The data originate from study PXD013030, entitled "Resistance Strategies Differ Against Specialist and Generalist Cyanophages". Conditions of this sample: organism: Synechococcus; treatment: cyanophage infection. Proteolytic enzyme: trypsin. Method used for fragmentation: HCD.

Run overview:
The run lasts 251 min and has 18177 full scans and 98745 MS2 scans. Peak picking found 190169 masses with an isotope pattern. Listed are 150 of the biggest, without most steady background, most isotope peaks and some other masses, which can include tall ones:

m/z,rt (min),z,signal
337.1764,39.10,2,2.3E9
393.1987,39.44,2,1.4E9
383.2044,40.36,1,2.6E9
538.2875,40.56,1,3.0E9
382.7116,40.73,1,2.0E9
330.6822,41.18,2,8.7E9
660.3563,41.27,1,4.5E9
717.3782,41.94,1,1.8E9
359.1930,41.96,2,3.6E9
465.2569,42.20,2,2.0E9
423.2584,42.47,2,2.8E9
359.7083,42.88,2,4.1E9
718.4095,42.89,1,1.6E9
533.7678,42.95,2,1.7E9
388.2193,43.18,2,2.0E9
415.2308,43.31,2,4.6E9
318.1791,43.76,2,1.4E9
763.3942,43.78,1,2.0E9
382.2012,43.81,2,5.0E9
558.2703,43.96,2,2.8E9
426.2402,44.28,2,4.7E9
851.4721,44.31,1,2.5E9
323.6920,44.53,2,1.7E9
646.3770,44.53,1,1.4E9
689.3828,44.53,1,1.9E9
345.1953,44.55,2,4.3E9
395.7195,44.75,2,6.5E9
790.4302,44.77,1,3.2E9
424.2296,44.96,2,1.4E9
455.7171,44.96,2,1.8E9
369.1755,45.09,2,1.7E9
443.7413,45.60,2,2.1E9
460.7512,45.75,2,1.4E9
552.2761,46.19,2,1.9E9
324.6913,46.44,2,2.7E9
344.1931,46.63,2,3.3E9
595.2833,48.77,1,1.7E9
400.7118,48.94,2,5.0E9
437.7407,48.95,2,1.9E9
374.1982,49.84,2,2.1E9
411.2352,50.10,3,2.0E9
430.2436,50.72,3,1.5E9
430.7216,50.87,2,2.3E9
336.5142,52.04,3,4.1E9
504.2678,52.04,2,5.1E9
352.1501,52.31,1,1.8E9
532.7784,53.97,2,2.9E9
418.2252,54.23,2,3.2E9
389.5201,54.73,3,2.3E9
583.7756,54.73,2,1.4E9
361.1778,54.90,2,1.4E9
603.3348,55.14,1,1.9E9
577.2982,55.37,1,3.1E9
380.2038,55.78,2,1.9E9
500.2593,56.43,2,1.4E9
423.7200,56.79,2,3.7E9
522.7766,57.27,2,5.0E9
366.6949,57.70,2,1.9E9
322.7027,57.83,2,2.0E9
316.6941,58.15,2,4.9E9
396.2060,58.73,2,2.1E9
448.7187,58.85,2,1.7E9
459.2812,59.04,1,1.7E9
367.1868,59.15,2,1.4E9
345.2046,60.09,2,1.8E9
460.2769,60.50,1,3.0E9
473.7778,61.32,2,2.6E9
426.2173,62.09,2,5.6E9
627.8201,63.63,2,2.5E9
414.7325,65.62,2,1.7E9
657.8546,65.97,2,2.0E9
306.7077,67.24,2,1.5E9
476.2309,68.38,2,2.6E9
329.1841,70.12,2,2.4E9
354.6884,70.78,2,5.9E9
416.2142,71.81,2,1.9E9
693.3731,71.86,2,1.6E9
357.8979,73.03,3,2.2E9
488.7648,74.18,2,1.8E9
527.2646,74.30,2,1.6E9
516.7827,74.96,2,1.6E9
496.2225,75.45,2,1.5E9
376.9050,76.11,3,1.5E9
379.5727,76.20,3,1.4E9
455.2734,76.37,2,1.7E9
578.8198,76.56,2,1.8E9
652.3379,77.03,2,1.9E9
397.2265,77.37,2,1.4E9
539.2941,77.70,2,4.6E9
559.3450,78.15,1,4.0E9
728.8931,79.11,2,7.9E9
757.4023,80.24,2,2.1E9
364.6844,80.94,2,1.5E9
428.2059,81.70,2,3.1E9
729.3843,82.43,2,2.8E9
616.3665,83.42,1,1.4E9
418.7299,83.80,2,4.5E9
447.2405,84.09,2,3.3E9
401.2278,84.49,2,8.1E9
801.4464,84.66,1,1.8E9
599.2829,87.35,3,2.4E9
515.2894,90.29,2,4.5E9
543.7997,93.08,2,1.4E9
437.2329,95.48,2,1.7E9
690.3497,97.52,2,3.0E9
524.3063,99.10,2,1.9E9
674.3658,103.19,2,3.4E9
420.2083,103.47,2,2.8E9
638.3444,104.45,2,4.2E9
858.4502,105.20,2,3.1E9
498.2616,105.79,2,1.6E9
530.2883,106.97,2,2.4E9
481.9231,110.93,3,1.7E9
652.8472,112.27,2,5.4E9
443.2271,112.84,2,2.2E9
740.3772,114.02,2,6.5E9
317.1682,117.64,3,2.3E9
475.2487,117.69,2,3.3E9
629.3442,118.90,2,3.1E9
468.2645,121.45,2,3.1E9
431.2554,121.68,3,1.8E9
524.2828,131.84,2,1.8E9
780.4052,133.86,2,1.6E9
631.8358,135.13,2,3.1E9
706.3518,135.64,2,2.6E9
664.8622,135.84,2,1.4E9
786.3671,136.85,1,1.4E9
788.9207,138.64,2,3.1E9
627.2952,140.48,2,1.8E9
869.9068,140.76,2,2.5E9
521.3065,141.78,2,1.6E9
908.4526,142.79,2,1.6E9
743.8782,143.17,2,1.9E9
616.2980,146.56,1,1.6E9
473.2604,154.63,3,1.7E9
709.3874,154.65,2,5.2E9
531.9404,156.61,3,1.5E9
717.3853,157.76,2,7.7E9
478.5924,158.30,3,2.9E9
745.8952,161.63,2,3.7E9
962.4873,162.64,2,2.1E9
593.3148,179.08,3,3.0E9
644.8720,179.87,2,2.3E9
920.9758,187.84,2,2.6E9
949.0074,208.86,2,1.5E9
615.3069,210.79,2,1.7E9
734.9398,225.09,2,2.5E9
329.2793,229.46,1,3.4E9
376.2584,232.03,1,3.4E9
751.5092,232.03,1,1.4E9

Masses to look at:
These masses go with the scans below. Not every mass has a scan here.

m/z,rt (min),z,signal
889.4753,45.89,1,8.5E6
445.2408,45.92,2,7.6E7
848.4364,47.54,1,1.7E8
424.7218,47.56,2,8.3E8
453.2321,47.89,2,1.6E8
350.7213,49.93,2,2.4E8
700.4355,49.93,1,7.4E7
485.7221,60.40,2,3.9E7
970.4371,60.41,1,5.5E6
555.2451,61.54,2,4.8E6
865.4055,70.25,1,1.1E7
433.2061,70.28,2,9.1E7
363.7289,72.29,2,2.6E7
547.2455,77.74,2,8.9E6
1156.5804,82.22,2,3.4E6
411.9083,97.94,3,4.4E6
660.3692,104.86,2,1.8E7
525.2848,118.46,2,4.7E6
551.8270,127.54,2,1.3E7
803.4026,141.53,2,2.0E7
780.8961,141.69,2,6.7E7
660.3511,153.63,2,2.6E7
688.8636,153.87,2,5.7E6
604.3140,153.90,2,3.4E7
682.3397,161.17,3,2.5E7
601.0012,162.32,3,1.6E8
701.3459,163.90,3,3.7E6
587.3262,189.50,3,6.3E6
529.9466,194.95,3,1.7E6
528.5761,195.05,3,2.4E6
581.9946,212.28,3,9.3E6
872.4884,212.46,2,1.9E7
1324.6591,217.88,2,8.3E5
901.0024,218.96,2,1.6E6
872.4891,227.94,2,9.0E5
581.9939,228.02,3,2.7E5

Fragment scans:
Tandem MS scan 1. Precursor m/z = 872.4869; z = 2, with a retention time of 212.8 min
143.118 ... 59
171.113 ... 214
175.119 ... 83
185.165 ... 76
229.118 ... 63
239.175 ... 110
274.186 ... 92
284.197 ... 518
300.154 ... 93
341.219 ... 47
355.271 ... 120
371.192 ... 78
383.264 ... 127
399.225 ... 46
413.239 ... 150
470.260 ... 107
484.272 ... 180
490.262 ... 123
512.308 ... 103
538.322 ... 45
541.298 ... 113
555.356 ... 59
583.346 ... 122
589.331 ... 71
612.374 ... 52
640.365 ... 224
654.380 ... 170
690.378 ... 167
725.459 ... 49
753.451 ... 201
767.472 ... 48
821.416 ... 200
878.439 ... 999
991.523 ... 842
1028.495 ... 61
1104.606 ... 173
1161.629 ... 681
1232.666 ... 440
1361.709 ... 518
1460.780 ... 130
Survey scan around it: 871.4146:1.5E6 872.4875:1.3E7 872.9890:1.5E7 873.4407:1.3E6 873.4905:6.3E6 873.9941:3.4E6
Proposed peptide: VALVEAGIIGMTVSEVR
P(correct): 99%
Alternatives: none
Peak assignments: 143.118 a2 | 171.113 b2 | 175.119 y1 | 229.118 int VE | 274.186 y2 | 284.197 b3 | 300.154 int VEA | 341.219 int GIIG | 355.271 a4 | 371.192 int EAGI | 383.264 b4 | 413.239 int ALVE | 490.262 y4 | 512.308 b5 | 583.346 b6 | 589.331 y5 | 612.374 a7 | 640.365 b7 | 690.378 y6 | 725.459 a8 | 753.451 b8 | 821.416 y7 | 878.439 y8 | 991.523 y9 | 1104.606 y10 | 1161.629 y11 | 1232.666 y12 | 1361.709 y13 | 1460.780 y14

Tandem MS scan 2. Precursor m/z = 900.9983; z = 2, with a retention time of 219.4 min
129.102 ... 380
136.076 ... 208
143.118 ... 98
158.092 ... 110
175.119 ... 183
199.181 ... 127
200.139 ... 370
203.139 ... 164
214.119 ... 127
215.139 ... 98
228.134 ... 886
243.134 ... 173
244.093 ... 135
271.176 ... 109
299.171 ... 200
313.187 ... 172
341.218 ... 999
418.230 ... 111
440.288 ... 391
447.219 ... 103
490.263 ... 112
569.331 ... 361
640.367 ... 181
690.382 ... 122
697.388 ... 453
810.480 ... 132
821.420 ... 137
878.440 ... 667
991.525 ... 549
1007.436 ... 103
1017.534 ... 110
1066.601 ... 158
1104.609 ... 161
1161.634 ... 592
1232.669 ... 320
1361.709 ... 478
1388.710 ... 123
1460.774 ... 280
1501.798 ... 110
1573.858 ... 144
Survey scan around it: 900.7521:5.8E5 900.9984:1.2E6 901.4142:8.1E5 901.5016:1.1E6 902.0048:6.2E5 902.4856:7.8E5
Against scan 1, the neutral mass is about 57.02 Da heavier. The peaks in common include scan 1's y7, y8, y9, y10, y11, y12, y13 and y14. Shifted by that mass: scan 1's b2 to 228.134, b3 to 341.218, b4 to 440.288, b5 to 569.331, b6 to 640.367.
Proposed peptide: (cam)-VALVEAGIIGMTVSEVR
P(correct): 75%
Alternatives: none
Peak assignments: 129.102 a1 | 158.092 y1-NH3 | 175.119 y1 | 200.139 a2 | 228.134 b2 | 341.218 b3 | 440.288 b4 | 490.263 y4 | 569.331 b5 | 640.367 b6 | 690.382 y6 | 697.388 b7 | 810.480 b8 | 821.420 y7 | 878.440 y8 | 991.525 y9 | 1104.609 y10 | 1161.634 y11 | 1232.669 y12 | 1361.709 y13 | 1460.774 y14 | 1573.858 y15

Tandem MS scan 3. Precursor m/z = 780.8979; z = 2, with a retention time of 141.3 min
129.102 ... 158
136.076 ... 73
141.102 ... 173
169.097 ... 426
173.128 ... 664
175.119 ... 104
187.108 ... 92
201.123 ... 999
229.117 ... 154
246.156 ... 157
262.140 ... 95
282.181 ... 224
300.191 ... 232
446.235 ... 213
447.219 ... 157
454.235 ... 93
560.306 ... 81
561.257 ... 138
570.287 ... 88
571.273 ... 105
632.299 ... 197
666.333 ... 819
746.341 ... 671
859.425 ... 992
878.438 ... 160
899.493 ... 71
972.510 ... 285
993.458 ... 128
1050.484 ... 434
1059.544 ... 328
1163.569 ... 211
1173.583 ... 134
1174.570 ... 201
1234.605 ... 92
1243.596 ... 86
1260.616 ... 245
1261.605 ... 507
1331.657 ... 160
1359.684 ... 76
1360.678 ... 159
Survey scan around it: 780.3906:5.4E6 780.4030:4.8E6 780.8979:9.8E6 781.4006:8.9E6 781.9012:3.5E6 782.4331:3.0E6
Proposed peptide: none found
A peptide near this m/z would explain some peaks: SIVSNSIINADAEAR [z=2] - 175.119 y1 | 201.123 b2 | 246.156 y2 | 300.191 b3 | 446.235 y4 | 632.299 y6 | 746.341 y7 | 859.425 y8 | 972.510 y9 | 1059.544 y10 | 1173.583 y11 | 1260.616 y12 | 1359.684 y13

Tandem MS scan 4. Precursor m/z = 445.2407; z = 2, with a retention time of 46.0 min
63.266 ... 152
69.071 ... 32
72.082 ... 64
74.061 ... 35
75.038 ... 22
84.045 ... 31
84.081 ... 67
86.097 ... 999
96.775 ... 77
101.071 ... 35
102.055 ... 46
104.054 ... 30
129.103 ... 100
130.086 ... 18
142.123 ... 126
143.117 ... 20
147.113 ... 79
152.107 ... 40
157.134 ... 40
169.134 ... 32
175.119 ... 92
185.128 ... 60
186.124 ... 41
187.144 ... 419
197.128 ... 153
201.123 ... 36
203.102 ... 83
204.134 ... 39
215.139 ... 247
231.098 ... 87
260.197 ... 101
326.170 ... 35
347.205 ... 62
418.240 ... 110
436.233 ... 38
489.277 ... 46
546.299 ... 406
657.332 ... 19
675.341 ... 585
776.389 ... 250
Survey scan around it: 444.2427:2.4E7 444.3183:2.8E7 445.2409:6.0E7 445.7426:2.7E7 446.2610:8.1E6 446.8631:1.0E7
Proposed peptide: ITEGAATAR
P(correct): 99%
Alternatives: none
Peak assignments: 74.061 Imm-T | 84.045 Imm-E-H2O | 86.097 Imm-L/I | 102.055 Imm-E | 175.119 y1 | 187.144 a2 | 197.128 b2-H2O | 203.102 int TE-CO | 215.139 b2 | 231.098 int TE | 326.170 b3-H2O | 347.205 y3 | 418.240 y4 | 436.233 prec-H2O^2+ | 489.277 y5 | 546.299 y6 | 657.332 y7-H2O | 675.341 y7 | 776.389 y8

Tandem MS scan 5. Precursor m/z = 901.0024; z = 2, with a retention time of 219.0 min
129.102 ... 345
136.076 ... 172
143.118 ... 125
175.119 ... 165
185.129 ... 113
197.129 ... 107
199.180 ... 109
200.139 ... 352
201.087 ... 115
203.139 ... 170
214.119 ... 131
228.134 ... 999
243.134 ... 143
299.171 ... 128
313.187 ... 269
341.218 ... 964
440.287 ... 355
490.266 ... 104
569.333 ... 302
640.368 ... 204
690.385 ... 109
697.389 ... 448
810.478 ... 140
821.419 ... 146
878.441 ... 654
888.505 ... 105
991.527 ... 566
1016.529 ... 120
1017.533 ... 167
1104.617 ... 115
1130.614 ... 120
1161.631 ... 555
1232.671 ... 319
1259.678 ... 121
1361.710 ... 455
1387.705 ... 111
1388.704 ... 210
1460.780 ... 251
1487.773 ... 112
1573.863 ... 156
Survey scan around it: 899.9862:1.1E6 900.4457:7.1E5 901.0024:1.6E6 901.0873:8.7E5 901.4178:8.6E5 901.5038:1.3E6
Against scan 1, the neutral mass is about 57.03 Da heavier. Shared peaks include scan 1's y7, y8, y9, y10, y11, y12, y13 and y14. Moved by the same mass: that scan's b3 to 341.218, b4 to 440.287, b5 to 569.333, b6 to 640.368, b7 to 697.389.
Proposed peptide: (cam)-VALVEAGIIGMTVSEVR
P(correct): 75%
Alternatives: none
Peak assignments: 129.102 a1 | 175.119 y1 | 185.129 int AL | 200.139 a2 | 201.087 int EA | 228.134 b2 | 341.218 b3 | 440.287 b4 | 490.266 y4 | 569.333 b5 | 640.368 b6 | 690.385 y6 | 697.389 b7 | 810.478 b8 | 821.419 y7 | 878.441 y8 | 991.527 y9 | 1104.617 y10 | 1161.631 y11 | 1232.671 y12 | 1361.710 y13 | 1460.780 y14 | 1573.863 y15

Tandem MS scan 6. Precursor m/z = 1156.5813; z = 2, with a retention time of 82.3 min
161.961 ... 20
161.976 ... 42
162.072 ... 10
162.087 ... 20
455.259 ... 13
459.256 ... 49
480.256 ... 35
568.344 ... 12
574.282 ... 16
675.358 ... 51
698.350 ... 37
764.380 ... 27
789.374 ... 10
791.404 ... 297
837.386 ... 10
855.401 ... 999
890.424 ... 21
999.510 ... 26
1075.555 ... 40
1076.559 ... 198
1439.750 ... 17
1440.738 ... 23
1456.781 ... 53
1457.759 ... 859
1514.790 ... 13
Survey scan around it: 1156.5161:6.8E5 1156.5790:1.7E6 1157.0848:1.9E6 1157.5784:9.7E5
Proposed peptide: no reliable match

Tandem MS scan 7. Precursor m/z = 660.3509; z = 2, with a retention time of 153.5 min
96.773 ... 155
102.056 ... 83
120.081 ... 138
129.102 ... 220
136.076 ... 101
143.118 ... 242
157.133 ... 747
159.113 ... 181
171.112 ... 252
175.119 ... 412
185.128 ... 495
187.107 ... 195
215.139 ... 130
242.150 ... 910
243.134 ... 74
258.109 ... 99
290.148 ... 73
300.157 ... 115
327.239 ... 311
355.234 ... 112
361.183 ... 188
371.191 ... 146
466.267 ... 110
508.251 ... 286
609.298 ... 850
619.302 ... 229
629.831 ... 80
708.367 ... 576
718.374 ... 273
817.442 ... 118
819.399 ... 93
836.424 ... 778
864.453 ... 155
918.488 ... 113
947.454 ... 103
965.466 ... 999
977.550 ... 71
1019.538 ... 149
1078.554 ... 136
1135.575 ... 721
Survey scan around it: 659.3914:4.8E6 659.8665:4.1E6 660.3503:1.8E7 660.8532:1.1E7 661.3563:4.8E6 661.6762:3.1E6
Proposed peptide: ALGLEQVTFADR
P(correct): 99%
Alternatives: none
Peak assignments: 102.056 Imm-E | 120.081 Imm-F | 143.118 int LG-CO | 157.133 a2 | 171.112 int LG | 175.119 y1 | 185.128 b2 | 215.139 int LE-CO | 242.150 b3 | 243.134 int LE | 258.109 int EQ | 290.148 y2 | 300.157 int GLE | 327.239 a4 | 355.234 b4 | 361.183 y3 | 371.191 int LEQ | 466.267 b5-H2O | 508.251 y4 | 609.298 y5 | 708.367 y6 | 819.399 y7-NH3 | 836.424 y7 | 947.454 y8-H2O | 965.466 y8 | 1078.554 y9 | 1135.575 y10

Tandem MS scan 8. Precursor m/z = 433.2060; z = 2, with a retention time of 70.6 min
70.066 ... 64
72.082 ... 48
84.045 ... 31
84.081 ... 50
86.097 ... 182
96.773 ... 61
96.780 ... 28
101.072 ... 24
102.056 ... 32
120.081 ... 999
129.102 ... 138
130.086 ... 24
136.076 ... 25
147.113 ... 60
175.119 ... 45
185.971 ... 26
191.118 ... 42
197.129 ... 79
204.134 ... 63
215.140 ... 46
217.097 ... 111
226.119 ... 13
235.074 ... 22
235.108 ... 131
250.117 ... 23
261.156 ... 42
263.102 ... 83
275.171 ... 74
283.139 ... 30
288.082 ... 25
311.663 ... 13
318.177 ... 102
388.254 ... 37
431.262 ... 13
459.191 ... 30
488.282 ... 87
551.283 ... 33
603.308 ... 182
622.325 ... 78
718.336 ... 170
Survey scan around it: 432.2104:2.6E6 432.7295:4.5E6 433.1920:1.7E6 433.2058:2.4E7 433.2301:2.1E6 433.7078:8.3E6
Proposed peptide: FDDGLGNK
P(correct): 99%
Alternatives: none
Peak assignments: 84.081 Imm-K-NH3 | 86.097 Imm-L/I | 120.081 Imm-F | 129.102 y1-H2O | 130.086 y1-NH3 | 147.113 y1 | 235.108 a2 | 261.156 y2 | 263.102 b2 | 288.082 int DDG | 318.177 y3 | 431.262 y4 | 488.282 y5 | 603.308 y6 | 718.336 y7

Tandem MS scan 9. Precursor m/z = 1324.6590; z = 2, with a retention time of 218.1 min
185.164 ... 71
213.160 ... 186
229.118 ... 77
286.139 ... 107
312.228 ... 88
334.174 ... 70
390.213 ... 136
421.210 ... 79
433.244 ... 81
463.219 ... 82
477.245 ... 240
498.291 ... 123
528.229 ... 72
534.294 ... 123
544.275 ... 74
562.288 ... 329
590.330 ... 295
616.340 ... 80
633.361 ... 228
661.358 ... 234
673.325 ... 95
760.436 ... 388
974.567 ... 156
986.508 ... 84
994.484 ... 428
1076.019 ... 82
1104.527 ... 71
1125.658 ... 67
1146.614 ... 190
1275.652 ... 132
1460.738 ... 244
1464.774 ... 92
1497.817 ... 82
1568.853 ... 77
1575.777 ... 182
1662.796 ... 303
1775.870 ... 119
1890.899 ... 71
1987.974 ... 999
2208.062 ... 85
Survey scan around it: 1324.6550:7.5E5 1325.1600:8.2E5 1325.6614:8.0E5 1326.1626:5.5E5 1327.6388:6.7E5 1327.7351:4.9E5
Proposed peptide: LVVEGYPDLSDGQEGDTIGILSGWK
P(correct): 99%
Alternatives: none
Peak assignments: 185.164 a2 | 213.160 b2 | 229.118 int VE | 286.139 int VEG | 312.228 b3 | 390.213 y3 | 477.245 y4 | 498.291 b5 | 528.229 int PDLSD | 590.330 y5 | 633.361 a6 | 661.358 b6 | 760.436 y7 | 974.567 y9 | 994.484 y19^2+ | 1076.019 y20^2+ | 1104.527 y21^2+ | 1146.614 y11 | 1275.652 y12 | 1460.738 y14 | 1575.777 y15 | 1662.796 y16 | 1775.870 y17 | 1890.899 y18 | 1987.974 y19 | 2208.062 y21

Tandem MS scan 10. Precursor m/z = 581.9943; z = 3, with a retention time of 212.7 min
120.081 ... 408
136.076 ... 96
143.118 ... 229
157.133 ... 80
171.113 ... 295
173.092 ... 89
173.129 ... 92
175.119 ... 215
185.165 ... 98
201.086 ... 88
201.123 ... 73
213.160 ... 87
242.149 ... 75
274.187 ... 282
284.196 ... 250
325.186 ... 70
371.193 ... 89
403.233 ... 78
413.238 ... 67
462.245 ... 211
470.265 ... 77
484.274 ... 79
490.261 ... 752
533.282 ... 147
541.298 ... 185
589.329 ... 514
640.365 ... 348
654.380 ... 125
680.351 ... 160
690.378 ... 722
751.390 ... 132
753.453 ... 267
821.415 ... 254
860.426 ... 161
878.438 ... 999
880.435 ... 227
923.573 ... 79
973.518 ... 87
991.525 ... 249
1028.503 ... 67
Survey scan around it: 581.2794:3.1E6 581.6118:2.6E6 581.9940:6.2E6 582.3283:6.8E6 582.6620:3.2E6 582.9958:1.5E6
The same neutral mass as scan 1, at another charge and at about the same time. Recurring here: scan 1's y1, y2, y4, y5, y6, y7, y8 and y9.
Proposed peptide: VALVEAGIIGMTVSEVR
P(correct): 99%
Alternatives: none
Peak assignments: 143.118 a2 | 171.113 b2 | 173.092 int EA-CO | 173.129 int TV-CO | 175.119 y1 | 185.165 int LV-CO | 201.086 int EA | 201.123 int TV | 213.160 int LV | 242.149 int AGI | 274.187 y2 | 284.196 b3 | 371.193 int EAGI | 403.233 y3 | 413.238 int ALVE | 490.261 y4 | 589.329 y5 | 640.365 b7 | 690.378 y6 | 753.453 b8 | 821.415 y7 | 860.426 y8-H2O | 878.438 y8 | 973.518 y9-H2O | 991.525 y9

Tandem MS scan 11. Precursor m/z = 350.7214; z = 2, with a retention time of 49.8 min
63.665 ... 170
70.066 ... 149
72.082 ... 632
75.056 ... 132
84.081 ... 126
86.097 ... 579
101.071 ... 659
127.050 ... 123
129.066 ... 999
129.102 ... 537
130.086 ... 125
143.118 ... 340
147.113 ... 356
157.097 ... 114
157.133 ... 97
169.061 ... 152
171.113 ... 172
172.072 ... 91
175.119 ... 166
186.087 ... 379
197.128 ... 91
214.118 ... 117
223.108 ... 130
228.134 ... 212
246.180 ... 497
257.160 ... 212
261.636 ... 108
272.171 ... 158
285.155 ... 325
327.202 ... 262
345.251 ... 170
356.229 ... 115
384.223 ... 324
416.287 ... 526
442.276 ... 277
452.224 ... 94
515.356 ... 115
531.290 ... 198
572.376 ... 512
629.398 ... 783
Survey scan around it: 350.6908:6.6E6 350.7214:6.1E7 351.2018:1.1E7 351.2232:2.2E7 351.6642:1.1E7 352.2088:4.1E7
Proposed peptide: AGGVAVVK
P(correct): 99%
Alternatives: none
Peak assignments: 72.082 Imm-V | 84.081 Imm-K-NH3 | 101.071 a2 | 129.066 b2 | 129.102 y1-H2O | 130.086 y1-NH3 | 143.118 int VA-CO | 147.113 y1 | 157.097 int GV | 171.113 int VA | 186.087 b3 | 214.118 int GGV | 228.134 int GVA | 246.180 y2 | 257.160 a4 | 285.155 b4 | 327.202 int GVAV | 345.251 y3 | 416.287 y4 | 515.356 y5 | 572.376 y6 | 629.398 y7

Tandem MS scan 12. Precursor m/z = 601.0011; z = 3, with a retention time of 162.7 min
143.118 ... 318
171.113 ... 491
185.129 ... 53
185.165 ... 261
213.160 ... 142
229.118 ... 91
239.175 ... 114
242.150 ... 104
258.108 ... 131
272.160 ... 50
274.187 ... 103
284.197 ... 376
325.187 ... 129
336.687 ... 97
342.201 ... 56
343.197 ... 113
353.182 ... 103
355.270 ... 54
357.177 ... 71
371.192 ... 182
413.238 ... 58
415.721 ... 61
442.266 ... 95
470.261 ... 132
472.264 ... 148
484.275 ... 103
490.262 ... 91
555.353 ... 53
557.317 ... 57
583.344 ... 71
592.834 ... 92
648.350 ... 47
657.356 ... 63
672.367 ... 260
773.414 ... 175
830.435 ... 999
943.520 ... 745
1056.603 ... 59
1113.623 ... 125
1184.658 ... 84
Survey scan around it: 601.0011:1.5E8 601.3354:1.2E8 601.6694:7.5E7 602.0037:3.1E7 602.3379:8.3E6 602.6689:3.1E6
Proposed peptide: unassigned

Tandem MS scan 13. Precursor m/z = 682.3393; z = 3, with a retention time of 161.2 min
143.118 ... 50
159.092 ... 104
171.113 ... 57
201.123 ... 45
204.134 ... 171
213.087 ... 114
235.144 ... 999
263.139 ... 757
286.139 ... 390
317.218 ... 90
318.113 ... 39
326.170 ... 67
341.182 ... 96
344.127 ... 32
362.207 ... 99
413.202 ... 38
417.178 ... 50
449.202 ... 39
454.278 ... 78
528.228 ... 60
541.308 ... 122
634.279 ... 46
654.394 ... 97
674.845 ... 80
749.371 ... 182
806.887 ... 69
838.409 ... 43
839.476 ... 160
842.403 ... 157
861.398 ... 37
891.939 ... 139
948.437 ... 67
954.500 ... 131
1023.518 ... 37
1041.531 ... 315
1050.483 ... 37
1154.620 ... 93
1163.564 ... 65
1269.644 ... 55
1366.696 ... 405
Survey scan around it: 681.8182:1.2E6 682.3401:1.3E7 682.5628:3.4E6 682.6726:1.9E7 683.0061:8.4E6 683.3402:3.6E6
Proposed peptide: VYVADMPDLSDGQLSHIGK
P(correct): 99%
Alternatives: none
Peak assignments: 143.118 int VA-CO | 171.113 int VA | 201.123 int LS | 204.134 y2 | 213.087 int PD | 235.144 a2 | 263.139 b2 | 286.139 int VAD | 317.218 y3 | 318.113 int ADM | 326.170 int PDL | 344.127 int DMP | 362.207 b3 | 413.202 int PDLS | 417.178 int VADM | 449.202 int YVAD | 454.278 y4 | 528.228 int PDLSD | 541.308 y5 | 654.394 y6 | 674.845 y13-H2O^2+ | 749.371 y14^2+ | 806.887 y15^2+ | 839.476 y8 | 842.403 y16^2+ | 891.939 y17^2+ | 954.500 y9 | 1023.518 y10-H2O | 1041.531 y10 | 1154.620 y11 | 1269.644 y12 | 1366.696 y13

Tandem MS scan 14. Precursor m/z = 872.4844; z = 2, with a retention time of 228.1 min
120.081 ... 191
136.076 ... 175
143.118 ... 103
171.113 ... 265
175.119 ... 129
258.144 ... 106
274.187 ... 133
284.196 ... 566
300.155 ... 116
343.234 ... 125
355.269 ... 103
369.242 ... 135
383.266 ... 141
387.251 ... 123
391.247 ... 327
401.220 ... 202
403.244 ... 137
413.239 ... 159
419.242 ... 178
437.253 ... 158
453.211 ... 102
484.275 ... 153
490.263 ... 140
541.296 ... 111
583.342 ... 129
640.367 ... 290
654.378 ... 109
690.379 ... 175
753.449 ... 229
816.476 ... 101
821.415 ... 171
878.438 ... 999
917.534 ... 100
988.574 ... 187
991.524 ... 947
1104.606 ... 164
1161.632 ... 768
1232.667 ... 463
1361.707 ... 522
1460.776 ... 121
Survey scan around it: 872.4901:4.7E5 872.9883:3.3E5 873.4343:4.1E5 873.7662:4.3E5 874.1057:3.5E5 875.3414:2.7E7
Same precursor as scan 1, but 15 min later. Shared peaks include that scan's y7, y8, y9, y10, y11, y12, y13 and y14.
Proposed peptide: VALVEAGIIGMTVSEVR
P(correct): 99%
Alternatives: none
Peak assignments: 143.118 a2 | 171.113 b2 | 175.119 y1 | 274.187 y2 | 284.196 b3 | 300.155 int VEA | 355.269 a4 | 383.266 b4 | 413.239 int ALVE | 490.263 y4 | 583.342 b6 | 640.367 b7 | 690.379 y6 | 753.449 b8 | 821.415 y7 | 878.438 y8 | 991.524 y9 | 1104.606 y10 | 1161.632 y11 | 1232.667 y12 | 1361.707 y13 | 1460.776 y14

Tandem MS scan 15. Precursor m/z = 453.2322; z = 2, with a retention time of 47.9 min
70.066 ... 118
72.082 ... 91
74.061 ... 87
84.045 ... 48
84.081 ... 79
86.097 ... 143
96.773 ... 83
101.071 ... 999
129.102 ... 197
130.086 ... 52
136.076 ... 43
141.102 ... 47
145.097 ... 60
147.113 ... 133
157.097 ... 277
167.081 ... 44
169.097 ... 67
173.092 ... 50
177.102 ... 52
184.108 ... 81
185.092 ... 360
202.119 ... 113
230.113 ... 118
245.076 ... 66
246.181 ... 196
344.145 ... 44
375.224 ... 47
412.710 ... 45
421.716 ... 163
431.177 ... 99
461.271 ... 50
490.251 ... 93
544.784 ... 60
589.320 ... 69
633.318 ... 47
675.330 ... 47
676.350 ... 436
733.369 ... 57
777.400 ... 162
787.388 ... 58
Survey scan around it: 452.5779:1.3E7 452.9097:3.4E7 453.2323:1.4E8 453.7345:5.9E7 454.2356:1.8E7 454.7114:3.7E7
Proposed peptide: no peptide assigned

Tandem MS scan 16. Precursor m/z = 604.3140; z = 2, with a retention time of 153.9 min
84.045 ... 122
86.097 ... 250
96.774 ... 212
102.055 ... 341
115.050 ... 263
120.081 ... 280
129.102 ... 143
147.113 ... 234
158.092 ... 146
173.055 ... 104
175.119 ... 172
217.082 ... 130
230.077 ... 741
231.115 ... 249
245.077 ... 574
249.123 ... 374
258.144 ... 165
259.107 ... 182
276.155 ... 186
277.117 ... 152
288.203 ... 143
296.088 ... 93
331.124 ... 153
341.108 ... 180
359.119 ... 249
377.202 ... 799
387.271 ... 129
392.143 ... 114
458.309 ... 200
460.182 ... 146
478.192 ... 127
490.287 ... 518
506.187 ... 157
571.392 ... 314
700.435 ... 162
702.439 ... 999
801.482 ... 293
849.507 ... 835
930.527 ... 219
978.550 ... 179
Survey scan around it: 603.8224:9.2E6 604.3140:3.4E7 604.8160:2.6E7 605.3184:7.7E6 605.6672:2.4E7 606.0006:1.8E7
Proposed peptide: GGDEFVLLTEK
P(correct): 99%
Alternatives: none
Peak assignments: 84.045 Imm-E-H2O | 86.097 Imm-L/I | 102.055 Imm-E | 115.050 b2 | 120.081 Imm-F | 129.102 y1-H2O | 147.113 y1 | 173.055 int GD | 217.082 int DE-CO | 230.077 b3 | 245.077 int DE | 249.123 int EF-CO | 258.144 y2-H2O | 259.107 int EF-H2O | 276.155 y2 | 277.117 int EF | 331.124 a4 | 341.108 b4-H2O | 359.119 b4 | 377.202 y3 | 392.143 int DEF | 478.192 a5 | 490.287 y4 | 506.187 b5 | 702.439 y6 | 849.507 y7 | 978.550 y8

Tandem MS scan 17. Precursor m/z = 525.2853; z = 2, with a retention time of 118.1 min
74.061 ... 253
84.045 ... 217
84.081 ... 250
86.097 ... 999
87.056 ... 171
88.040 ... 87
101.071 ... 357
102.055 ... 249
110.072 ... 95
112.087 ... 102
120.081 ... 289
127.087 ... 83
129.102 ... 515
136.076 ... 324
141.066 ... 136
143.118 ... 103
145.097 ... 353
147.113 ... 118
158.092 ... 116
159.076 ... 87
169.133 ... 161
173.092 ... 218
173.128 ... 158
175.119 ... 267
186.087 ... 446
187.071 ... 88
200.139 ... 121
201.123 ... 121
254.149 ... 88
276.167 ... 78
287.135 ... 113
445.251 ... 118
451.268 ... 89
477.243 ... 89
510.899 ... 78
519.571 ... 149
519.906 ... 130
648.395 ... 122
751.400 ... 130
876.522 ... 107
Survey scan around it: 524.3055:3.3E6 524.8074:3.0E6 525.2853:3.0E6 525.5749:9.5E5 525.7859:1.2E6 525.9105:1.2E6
Proposed peptide: (cam)-AGILETNFK
P(correct): 35%
Alternatives: none
Peak assignments: 74.061 Imm-T | 84.045 Imm-E-H2O | 84.081 Imm-K-NH3 | 86.097 Imm-L/I | 87.056 Imm-N | 101.071 a1 | 102.055 Imm-E | 120.081 Imm-F | 129.102 y1-H2O | 147.113 y1 | 158.092 a2 | 186.087 b2 | 751.400 y6

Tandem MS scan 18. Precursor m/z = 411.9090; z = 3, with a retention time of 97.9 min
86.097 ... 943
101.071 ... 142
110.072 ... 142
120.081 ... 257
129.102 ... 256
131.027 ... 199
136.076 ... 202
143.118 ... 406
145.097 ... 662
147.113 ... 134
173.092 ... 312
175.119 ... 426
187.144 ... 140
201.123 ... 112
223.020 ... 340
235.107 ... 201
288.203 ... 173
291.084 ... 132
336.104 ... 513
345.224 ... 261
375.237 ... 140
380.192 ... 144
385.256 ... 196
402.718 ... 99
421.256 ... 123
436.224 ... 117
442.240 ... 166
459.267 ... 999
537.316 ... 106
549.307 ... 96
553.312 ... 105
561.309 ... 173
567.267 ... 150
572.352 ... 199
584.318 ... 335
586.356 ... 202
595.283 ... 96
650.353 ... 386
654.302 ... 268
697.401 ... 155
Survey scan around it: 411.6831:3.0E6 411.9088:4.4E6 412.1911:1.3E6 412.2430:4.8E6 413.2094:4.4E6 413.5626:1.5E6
Proposed peptide: KTLGHIYVFR
P(correct): 99%
Alternatives: none
Peak assignments: 86.097 Imm-L/I | 110.072 Imm-H | 120.081 Imm-F | 136.076 Imm-Y | 175.119 y1 | 421.256 y3 | 537.316 b5 | 553.312 y9^2+ | 584.318 y4 | 697.401 y5

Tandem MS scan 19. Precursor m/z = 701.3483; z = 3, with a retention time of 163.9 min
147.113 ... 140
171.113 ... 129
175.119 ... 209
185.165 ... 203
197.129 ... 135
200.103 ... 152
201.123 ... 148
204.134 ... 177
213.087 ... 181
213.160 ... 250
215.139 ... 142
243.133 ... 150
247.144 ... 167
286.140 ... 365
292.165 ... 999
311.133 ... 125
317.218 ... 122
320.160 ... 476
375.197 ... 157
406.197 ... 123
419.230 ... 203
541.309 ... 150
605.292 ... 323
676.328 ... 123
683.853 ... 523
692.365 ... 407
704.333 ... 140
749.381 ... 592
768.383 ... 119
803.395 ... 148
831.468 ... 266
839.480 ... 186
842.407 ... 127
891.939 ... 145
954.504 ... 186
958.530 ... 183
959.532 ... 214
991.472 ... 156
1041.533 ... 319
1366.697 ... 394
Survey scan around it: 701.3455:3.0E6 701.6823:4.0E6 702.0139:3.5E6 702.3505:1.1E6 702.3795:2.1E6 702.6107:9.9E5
Compared with scan 13, the neutral mass is about 57.03 Da heavier. Recurring here: that scan's y3, y5, y8, y9, y10, y13, y16^2+ and y17^2+. Moved by the same mass: scan 13's b2 to 320.160, b3 to 419.230.
Proposed peptide: (cam)-VYVADMPDLSDGQLSHIGK
P(correct): 65%
Alternatives: none
Peak assignments: 147.113 y1 | 171.113 int VA | 201.123 int LS | 204.134 y2 | 213.087 int PD | 286.140 int VAD | 292.165 a2 | 317.218 y3 | 320.160 b2 | 419.230 b3 | 541.309 y5 | 605.292 b5 | 683.853 y13^2+ | 839.480 y8 | 842.407 y16^2+ | 891.939 y17^2+ | 954.504 y9 | 1041.533 y10 | 1366.697 y13

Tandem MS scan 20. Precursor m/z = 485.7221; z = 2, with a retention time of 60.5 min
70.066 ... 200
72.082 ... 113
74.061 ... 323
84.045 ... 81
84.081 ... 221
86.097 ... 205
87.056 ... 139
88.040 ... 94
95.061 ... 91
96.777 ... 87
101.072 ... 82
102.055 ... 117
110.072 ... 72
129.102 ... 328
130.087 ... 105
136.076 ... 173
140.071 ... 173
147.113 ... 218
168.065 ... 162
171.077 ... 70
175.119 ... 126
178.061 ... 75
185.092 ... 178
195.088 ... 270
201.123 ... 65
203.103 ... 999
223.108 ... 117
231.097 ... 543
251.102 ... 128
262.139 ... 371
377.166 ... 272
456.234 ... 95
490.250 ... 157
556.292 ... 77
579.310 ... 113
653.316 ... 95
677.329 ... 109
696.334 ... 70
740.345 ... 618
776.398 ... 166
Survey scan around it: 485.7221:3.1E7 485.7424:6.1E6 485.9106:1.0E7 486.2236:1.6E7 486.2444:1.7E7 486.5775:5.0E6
Proposed peptide: TESYIDDK
P(correct): 99%
Alternatives: none
Peak assignments: 74.061 a1 | 84.045 Imm-E-H2O | 84.081 Imm-K-NH3 | 86.097 Imm-L/I | 88.040 Imm-D | 102.055 Imm-E | 129.102 y1-H2O | 130.087 y1-NH3 | 136.076 Imm-Y | 147.113 y1 | 203.103 a2 | 223.108 int SY-CO | 231.097 b2 | 251.102 int SY | 262.139 y2 | 377.166 y3 | 490.250 y4 | 653.316 y5 | 740.345 y6

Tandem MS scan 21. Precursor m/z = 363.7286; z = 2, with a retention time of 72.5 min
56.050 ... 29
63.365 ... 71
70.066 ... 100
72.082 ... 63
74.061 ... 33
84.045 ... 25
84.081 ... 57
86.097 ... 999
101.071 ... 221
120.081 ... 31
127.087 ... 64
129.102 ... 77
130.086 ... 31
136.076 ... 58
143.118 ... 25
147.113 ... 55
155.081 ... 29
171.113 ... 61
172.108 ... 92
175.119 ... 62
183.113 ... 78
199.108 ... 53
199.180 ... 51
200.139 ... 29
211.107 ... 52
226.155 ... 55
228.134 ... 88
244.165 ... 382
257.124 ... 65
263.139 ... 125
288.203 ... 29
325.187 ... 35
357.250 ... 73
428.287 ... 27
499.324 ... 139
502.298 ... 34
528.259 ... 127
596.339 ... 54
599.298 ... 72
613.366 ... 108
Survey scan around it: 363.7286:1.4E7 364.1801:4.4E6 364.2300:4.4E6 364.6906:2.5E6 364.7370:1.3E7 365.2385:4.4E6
Proposed peptide: LNAALPK
P(correct): 99%
Alternatives: none
Peak assignments: 70.066 Imm-P | 84.081 Imm-K-NH3 | 86.097 Imm-L/I | 129.102 y1-H2O | 130.086 y1-NH3 | 147.113 y1 | 200.139 a2 | 211.107 b2-NH3 | 226.155 y2-H2O | 228.134 b2 | 244.165 y2 | 257.124 int NAA | 357.250 y3 | 428.287 y4 | 499.324 y5 | 596.339 y6-NH3 | 613.366 y6

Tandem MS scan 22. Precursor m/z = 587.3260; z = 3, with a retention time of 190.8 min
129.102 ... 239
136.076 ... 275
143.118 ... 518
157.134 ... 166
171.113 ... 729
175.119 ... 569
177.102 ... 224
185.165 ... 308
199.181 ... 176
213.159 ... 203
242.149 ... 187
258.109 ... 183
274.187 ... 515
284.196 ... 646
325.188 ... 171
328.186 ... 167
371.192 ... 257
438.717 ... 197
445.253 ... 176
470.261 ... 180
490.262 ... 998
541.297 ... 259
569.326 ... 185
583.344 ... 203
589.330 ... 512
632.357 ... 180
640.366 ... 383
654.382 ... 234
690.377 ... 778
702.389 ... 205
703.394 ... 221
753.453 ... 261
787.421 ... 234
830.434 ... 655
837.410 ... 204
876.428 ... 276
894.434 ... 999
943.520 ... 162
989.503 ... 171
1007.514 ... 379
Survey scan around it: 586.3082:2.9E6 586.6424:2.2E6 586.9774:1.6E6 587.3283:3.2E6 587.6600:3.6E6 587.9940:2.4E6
Relative to scan 10, the neutral mass is about 16.00 Da heavier. Recurring here: scan 10's b3, b7, b8, y1, y2, y4, y5 and y6. Moved by the same mass: that scan's y7 to 837.410, y8 to 894.434, y9 to 1007.514.
Proposed peptide: VALVEAGIIGM(ox)TVSEVR
P(correct): 99%
Alternatives: none
Peak assignments: 143.118 a2 | 171.113 b2 | 175.119 y1 | 185.165 int LV-CO | 213.159 int LV | 242.149 int AGI | 258.109 int EAG | 274.187 y2 | 284.196 b3 | 371.192 int EAGI | 438.717 y8-H2O^2+ | 490.262 y4 | 583.344 b6 | 589.330 y5 | 640.366 b7 | 690.377 y6 | 753.453 b8 | 830.434 y8-CH4SO | 837.410 y7 | 876.428 y8-H2O | 894.434 y8 | 943.520 y9-CH4SO | 989.503 y9-H2O | 1007.514 y9

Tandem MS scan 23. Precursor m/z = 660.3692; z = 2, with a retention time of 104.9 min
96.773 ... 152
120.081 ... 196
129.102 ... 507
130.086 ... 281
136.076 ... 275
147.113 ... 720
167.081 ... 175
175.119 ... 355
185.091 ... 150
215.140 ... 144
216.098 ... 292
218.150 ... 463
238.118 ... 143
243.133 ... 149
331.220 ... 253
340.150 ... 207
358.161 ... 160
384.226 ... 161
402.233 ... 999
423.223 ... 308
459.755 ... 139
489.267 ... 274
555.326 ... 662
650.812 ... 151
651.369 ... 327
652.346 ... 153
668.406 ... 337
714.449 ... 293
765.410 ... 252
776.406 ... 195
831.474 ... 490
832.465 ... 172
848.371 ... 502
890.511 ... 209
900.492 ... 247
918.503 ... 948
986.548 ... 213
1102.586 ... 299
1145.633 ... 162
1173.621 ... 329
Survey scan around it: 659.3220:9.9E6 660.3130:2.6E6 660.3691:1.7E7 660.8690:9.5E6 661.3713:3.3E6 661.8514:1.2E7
Proposed peptide: (cam)-RIIDIYSPSAK
P(correct): 45%
Alternatives: RIID(cam)IYSPSAK (prob. 20%)
Peak assignments, assuming the first: 129.102 y1-H2O | 130.086 y1-NH3 | 136.076 Imm-Y | 147.113 y1 | 167.081 int SP-H2O | 185.091 int SP | 218.150 y2 | 384.226 y4-H2O | 402.233 y4 | 459.755 b7^2+ | 489.267 y5 | 555.326 b4 | 651.369 prec-H2O^2+ | 668.406 b5 | 765.410 y7 | 831.474 b6 | 890.511 a7 | 900.492 b7-H2O | 918.503 b7 | 1102.586 b9 | 1145.633 a10 | 1173.621 b10

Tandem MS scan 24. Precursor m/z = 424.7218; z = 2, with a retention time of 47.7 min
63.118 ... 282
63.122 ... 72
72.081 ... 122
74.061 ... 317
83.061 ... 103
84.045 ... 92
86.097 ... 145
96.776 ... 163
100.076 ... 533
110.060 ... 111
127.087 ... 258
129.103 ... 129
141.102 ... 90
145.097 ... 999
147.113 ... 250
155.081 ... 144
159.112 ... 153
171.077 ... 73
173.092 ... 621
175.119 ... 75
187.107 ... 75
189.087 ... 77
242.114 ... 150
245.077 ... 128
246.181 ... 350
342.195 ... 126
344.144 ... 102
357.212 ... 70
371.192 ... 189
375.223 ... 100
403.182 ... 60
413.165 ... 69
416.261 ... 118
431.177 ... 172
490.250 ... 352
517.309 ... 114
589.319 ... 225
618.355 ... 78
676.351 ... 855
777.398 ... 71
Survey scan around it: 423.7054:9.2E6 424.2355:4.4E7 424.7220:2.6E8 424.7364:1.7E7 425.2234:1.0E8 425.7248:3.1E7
Proposed peptide: ATSVDEVK
P(correct): 99%
Alternatives: none
Peak assignments: 72.081 Imm-V | 74.061 Imm-T | 84.045 Imm-E-H2O | 129.103 y1-H2O | 145.097 a2 | 147.113 y1 | 155.081 b2-H2O | 159.112 int SV-CO | 171.077 int TS-H2O | 173.092 b2 | 187.107 int SV | 189.087 int TS | 242.114 b3-H2O | 245.077 int DE | 246.181 y2 | 344.144 int VDE | 357.212 y3-H2O | 375.223 y3 | 403.182 int TSVD | 431.177 int SVDE | 490.250 y4 | 589.319 y5 | 676.351 y6 | 777.398 y7

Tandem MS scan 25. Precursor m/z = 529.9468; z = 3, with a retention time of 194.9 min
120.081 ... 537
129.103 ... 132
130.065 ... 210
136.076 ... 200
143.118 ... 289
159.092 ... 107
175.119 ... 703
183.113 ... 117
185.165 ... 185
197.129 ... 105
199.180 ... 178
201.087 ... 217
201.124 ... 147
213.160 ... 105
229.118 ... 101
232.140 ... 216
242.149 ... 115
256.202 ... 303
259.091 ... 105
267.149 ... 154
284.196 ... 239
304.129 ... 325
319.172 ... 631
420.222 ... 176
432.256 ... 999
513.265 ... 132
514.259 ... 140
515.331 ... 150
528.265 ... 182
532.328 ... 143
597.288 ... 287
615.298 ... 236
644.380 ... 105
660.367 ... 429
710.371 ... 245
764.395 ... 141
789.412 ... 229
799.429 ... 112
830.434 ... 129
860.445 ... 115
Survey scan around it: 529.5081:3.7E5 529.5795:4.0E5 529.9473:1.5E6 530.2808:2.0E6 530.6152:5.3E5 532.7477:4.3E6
Proposed peptide: (cam)-LLEDSLAEEVLSGR
P(correct): 70%
Alternatives: none
Peak assignments: 143.118 a1 | 175.119 y1 | 183.113 int SL-H2O | 185.165 int VL-CO | 201.087 int AE | 201.124 int SL | 213.160 int VL | 229.118 int EV | 232.140 y2 | 256.202 a2 | 259.091 int EE | 284.196 b2 | 319.172 y3 | 432.256 y4 | 528.265 b4 | 597.288 b5-H2O | 615.298 b5 | 660.367 y6 | 710.371 b6-H2O | 789.412 y7 | 860.445 y8

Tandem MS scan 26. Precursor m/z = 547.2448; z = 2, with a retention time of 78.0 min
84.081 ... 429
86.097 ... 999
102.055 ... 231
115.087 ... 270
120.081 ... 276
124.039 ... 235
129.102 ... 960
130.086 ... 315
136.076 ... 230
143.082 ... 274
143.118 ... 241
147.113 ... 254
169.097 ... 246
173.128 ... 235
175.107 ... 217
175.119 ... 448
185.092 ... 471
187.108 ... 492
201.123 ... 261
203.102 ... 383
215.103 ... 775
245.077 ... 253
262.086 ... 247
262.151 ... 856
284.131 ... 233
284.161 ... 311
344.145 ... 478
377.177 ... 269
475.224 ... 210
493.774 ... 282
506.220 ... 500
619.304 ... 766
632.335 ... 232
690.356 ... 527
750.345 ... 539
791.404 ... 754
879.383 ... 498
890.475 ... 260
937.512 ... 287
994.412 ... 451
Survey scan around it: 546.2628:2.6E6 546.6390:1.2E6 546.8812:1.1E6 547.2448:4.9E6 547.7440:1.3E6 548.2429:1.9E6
Proposed peptide: VDEMLEDSR
P(correct): 99%
Alternatives: none
Peak assignments: 86.097 Imm-L/I | 102.055 Imm-E | 175.119 y1 | 187.108 a2 | 215.103 b2 | 245.077 int DE | 262.151 y2 | 344.145 b3 | 377.177 y3 | 506.220 y4 | 619.304 y5 | 750.345 y6 | 879.383 y7 | 994.412 y8

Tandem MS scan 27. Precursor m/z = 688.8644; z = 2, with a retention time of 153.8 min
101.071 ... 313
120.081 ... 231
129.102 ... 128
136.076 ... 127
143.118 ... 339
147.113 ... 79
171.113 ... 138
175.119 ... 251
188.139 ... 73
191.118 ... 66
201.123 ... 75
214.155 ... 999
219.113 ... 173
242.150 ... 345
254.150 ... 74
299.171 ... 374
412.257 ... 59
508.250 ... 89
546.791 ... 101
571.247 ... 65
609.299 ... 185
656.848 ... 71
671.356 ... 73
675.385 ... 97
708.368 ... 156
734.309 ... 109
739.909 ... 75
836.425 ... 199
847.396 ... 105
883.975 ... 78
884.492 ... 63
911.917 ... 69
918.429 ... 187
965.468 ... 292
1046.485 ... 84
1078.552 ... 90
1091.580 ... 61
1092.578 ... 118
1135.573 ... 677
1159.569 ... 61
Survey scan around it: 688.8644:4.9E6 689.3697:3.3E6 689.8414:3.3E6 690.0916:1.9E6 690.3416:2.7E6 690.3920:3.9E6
Compared with scan 7, the neutral mass is about 57.03 Da heavier. Shared peaks include scan 7's y1, y4, y5, y6, y7, y8, y9 and y10. Shifted by that mass: that scan's b2 to 242.150, b3 to 299.171, b4 to 412.257.
Proposed peptide: (cam)-ALGLEQVTFADR
P(correct): 70%
Alternatives: none
Peak assignments: 101.071 a1 | 120.081 Imm-F | 143.118 int LG-CO | 171.113 int LG | 175.119 y1 | 191.118 int FA-CO | 201.123 int VT | 214.155 a2 | 219.113 int FA | 242.150 b2 | 299.171 b3 | 412.257 b4 | 508.250 y4 | 609.299 y5 | 708.368 y6 | 836.425 y7 | 965.468 y8 | 1078.552 y9 | 1135.573 y10

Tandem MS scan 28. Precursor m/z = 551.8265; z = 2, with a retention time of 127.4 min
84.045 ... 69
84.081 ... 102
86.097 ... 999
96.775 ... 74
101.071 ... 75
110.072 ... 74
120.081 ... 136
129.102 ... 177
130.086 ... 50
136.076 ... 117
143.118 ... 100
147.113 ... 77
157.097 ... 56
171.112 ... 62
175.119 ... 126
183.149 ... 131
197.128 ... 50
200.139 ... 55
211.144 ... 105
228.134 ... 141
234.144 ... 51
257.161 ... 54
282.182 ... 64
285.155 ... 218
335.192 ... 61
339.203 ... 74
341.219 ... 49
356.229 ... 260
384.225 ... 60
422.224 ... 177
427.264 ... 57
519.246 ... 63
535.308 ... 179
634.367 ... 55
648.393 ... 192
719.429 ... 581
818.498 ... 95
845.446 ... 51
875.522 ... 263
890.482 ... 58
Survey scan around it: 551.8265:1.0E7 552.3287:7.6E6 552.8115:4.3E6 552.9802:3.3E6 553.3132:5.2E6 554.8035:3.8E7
Proposed peptide: GGLGVAIISTSK
P(correct): 99%
Alternatives: none
Peak assignments: 84.081 Imm-K-NH3 | 86.097 Imm-L/I | 129.102 y1-H2O | 130.086 y1-NH3 | 143.118 int GL-CO | 147.113 y1 | 157.097 int GV | 171.112 int GL | 200.139 a3 | 228.134 b3 | 234.144 y2 | 257.161 a4 | 285.155 b4 | 335.192 y3 | 341.219 int LGVA | 356.229 a5 | 384.225 b5 | 422.224 y4 | 535.308 y5 | 648.393 y6 | 719.429 y7 | 818.498 y8 | 875.522 y9

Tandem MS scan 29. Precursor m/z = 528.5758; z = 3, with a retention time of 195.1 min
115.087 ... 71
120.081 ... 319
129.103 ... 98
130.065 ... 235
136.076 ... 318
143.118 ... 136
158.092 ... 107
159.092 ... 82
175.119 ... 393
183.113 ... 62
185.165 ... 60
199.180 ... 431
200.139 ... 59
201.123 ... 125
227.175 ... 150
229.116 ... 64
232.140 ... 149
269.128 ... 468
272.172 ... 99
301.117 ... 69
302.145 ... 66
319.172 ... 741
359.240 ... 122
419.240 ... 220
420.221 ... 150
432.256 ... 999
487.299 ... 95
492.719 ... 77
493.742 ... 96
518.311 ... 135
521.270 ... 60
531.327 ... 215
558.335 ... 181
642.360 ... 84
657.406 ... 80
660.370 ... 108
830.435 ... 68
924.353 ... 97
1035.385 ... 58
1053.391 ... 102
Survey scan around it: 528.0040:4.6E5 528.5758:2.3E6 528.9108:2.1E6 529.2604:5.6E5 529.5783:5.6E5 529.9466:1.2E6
Proposed peptide: LLEDSLAEEVLSGR + an iron(III) ion in place of three protons (+52.911 Da) (site open)
P(correct): 90%
Alternatives: none
Peak assignments: 158.092 y1-NH3 | 175.119 y1 | 183.113 int SL-H2O | 199.180 a2 | 201.123 int SL | 227.175 b2 | 229.116 int EV | 232.140 y2 | 302.145 y3-NH3 | 319.172 y3 | 432.256 y4 | 531.327 y5 | 642.360 y6-H2O | 660.370 y6 | 924.353 b8 | 1035.385 b9-H2O | 1053.391 b9

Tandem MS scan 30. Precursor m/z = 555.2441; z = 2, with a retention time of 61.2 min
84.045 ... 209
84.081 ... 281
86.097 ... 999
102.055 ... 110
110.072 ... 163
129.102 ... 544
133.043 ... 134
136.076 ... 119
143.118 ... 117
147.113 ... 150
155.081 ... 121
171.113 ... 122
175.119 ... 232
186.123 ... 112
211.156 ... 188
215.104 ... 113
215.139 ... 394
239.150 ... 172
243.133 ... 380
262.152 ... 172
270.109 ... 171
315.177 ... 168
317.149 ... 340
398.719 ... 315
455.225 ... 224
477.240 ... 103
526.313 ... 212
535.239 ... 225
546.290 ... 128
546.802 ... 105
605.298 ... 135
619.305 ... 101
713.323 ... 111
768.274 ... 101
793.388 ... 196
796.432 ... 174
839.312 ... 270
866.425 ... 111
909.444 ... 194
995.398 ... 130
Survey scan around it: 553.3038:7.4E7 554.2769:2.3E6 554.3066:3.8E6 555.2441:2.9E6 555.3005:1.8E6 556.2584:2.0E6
Relative to scan 26, the neutral mass is about 16.00 Da heavier. Shared peaks include scan 26's b2, y1, y2 and y5.
Proposed peptide: VDEM(ox)LEDSR
P(correct): 99%
Alternatives: none
Peak assignments: 84.045 Imm-E-H2O | 86.097 Imm-L/I | 102.055 Imm-E | 175.119 y1 | 215.104 b2 | 262.152 y2 | 619.305 y5

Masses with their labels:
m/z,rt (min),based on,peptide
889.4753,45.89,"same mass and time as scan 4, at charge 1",ITEGAATAR
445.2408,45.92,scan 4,ITEGAATAR
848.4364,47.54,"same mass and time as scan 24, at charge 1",ATSVDEVK
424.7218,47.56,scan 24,ATSVDEVK
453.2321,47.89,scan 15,unknown
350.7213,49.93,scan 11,AGGVAVVK
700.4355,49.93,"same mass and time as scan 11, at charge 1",AGGVAVVK
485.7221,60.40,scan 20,TESYIDDK
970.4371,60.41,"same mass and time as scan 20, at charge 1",TESYIDDK
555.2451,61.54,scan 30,VDEM(ox)LEDSR
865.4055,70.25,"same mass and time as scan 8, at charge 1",FDDGLGNK
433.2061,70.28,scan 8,FDDGLGNK
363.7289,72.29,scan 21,LNAALPK
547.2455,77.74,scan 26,VDEMLEDSR
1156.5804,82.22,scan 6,unknown
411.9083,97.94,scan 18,KTLGHIYVFR
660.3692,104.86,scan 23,(cam)-RIIDIYSPSAK (only a guess)
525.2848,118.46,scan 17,(cam)-AGILETNFK (only a guess)
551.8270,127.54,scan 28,GGLGVAIISTSK
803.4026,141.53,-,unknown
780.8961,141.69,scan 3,unknown
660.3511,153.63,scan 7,ALGLEQVTFADR
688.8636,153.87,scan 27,(cam)-ALGLEQVTFADR (uncertain)
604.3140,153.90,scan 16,GGDEFVLLTEK
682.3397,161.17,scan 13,VYVADMPDLSDGQLSHIGK
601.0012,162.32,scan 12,unknown
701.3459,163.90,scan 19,(cam)-VYVADMPDLSDGQLSHIGK (uncertain)
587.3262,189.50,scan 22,VALVEAGIIGM(ox)TVSEVR
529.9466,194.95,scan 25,(cam)-LLEDSLAEEVLSGR (uncertain)
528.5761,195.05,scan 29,LLEDSLAEEVLSGR with an iron(III) ion in place of three protons (+52.911 Da) (unlocalised)
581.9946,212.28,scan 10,VALVEAGIIGMTVSEVR
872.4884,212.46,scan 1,VALVEAGIIGMTVSEVR
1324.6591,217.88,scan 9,LVVEGYPDLSDGQEGDTIGILSGWK
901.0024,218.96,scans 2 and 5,(cam)-VALVEAGIIGMTVSEVR (uncertain)
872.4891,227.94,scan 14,VALVEAGIIGMTVSEVR
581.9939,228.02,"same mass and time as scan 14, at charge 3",VALVEAGIIGMTVSEVR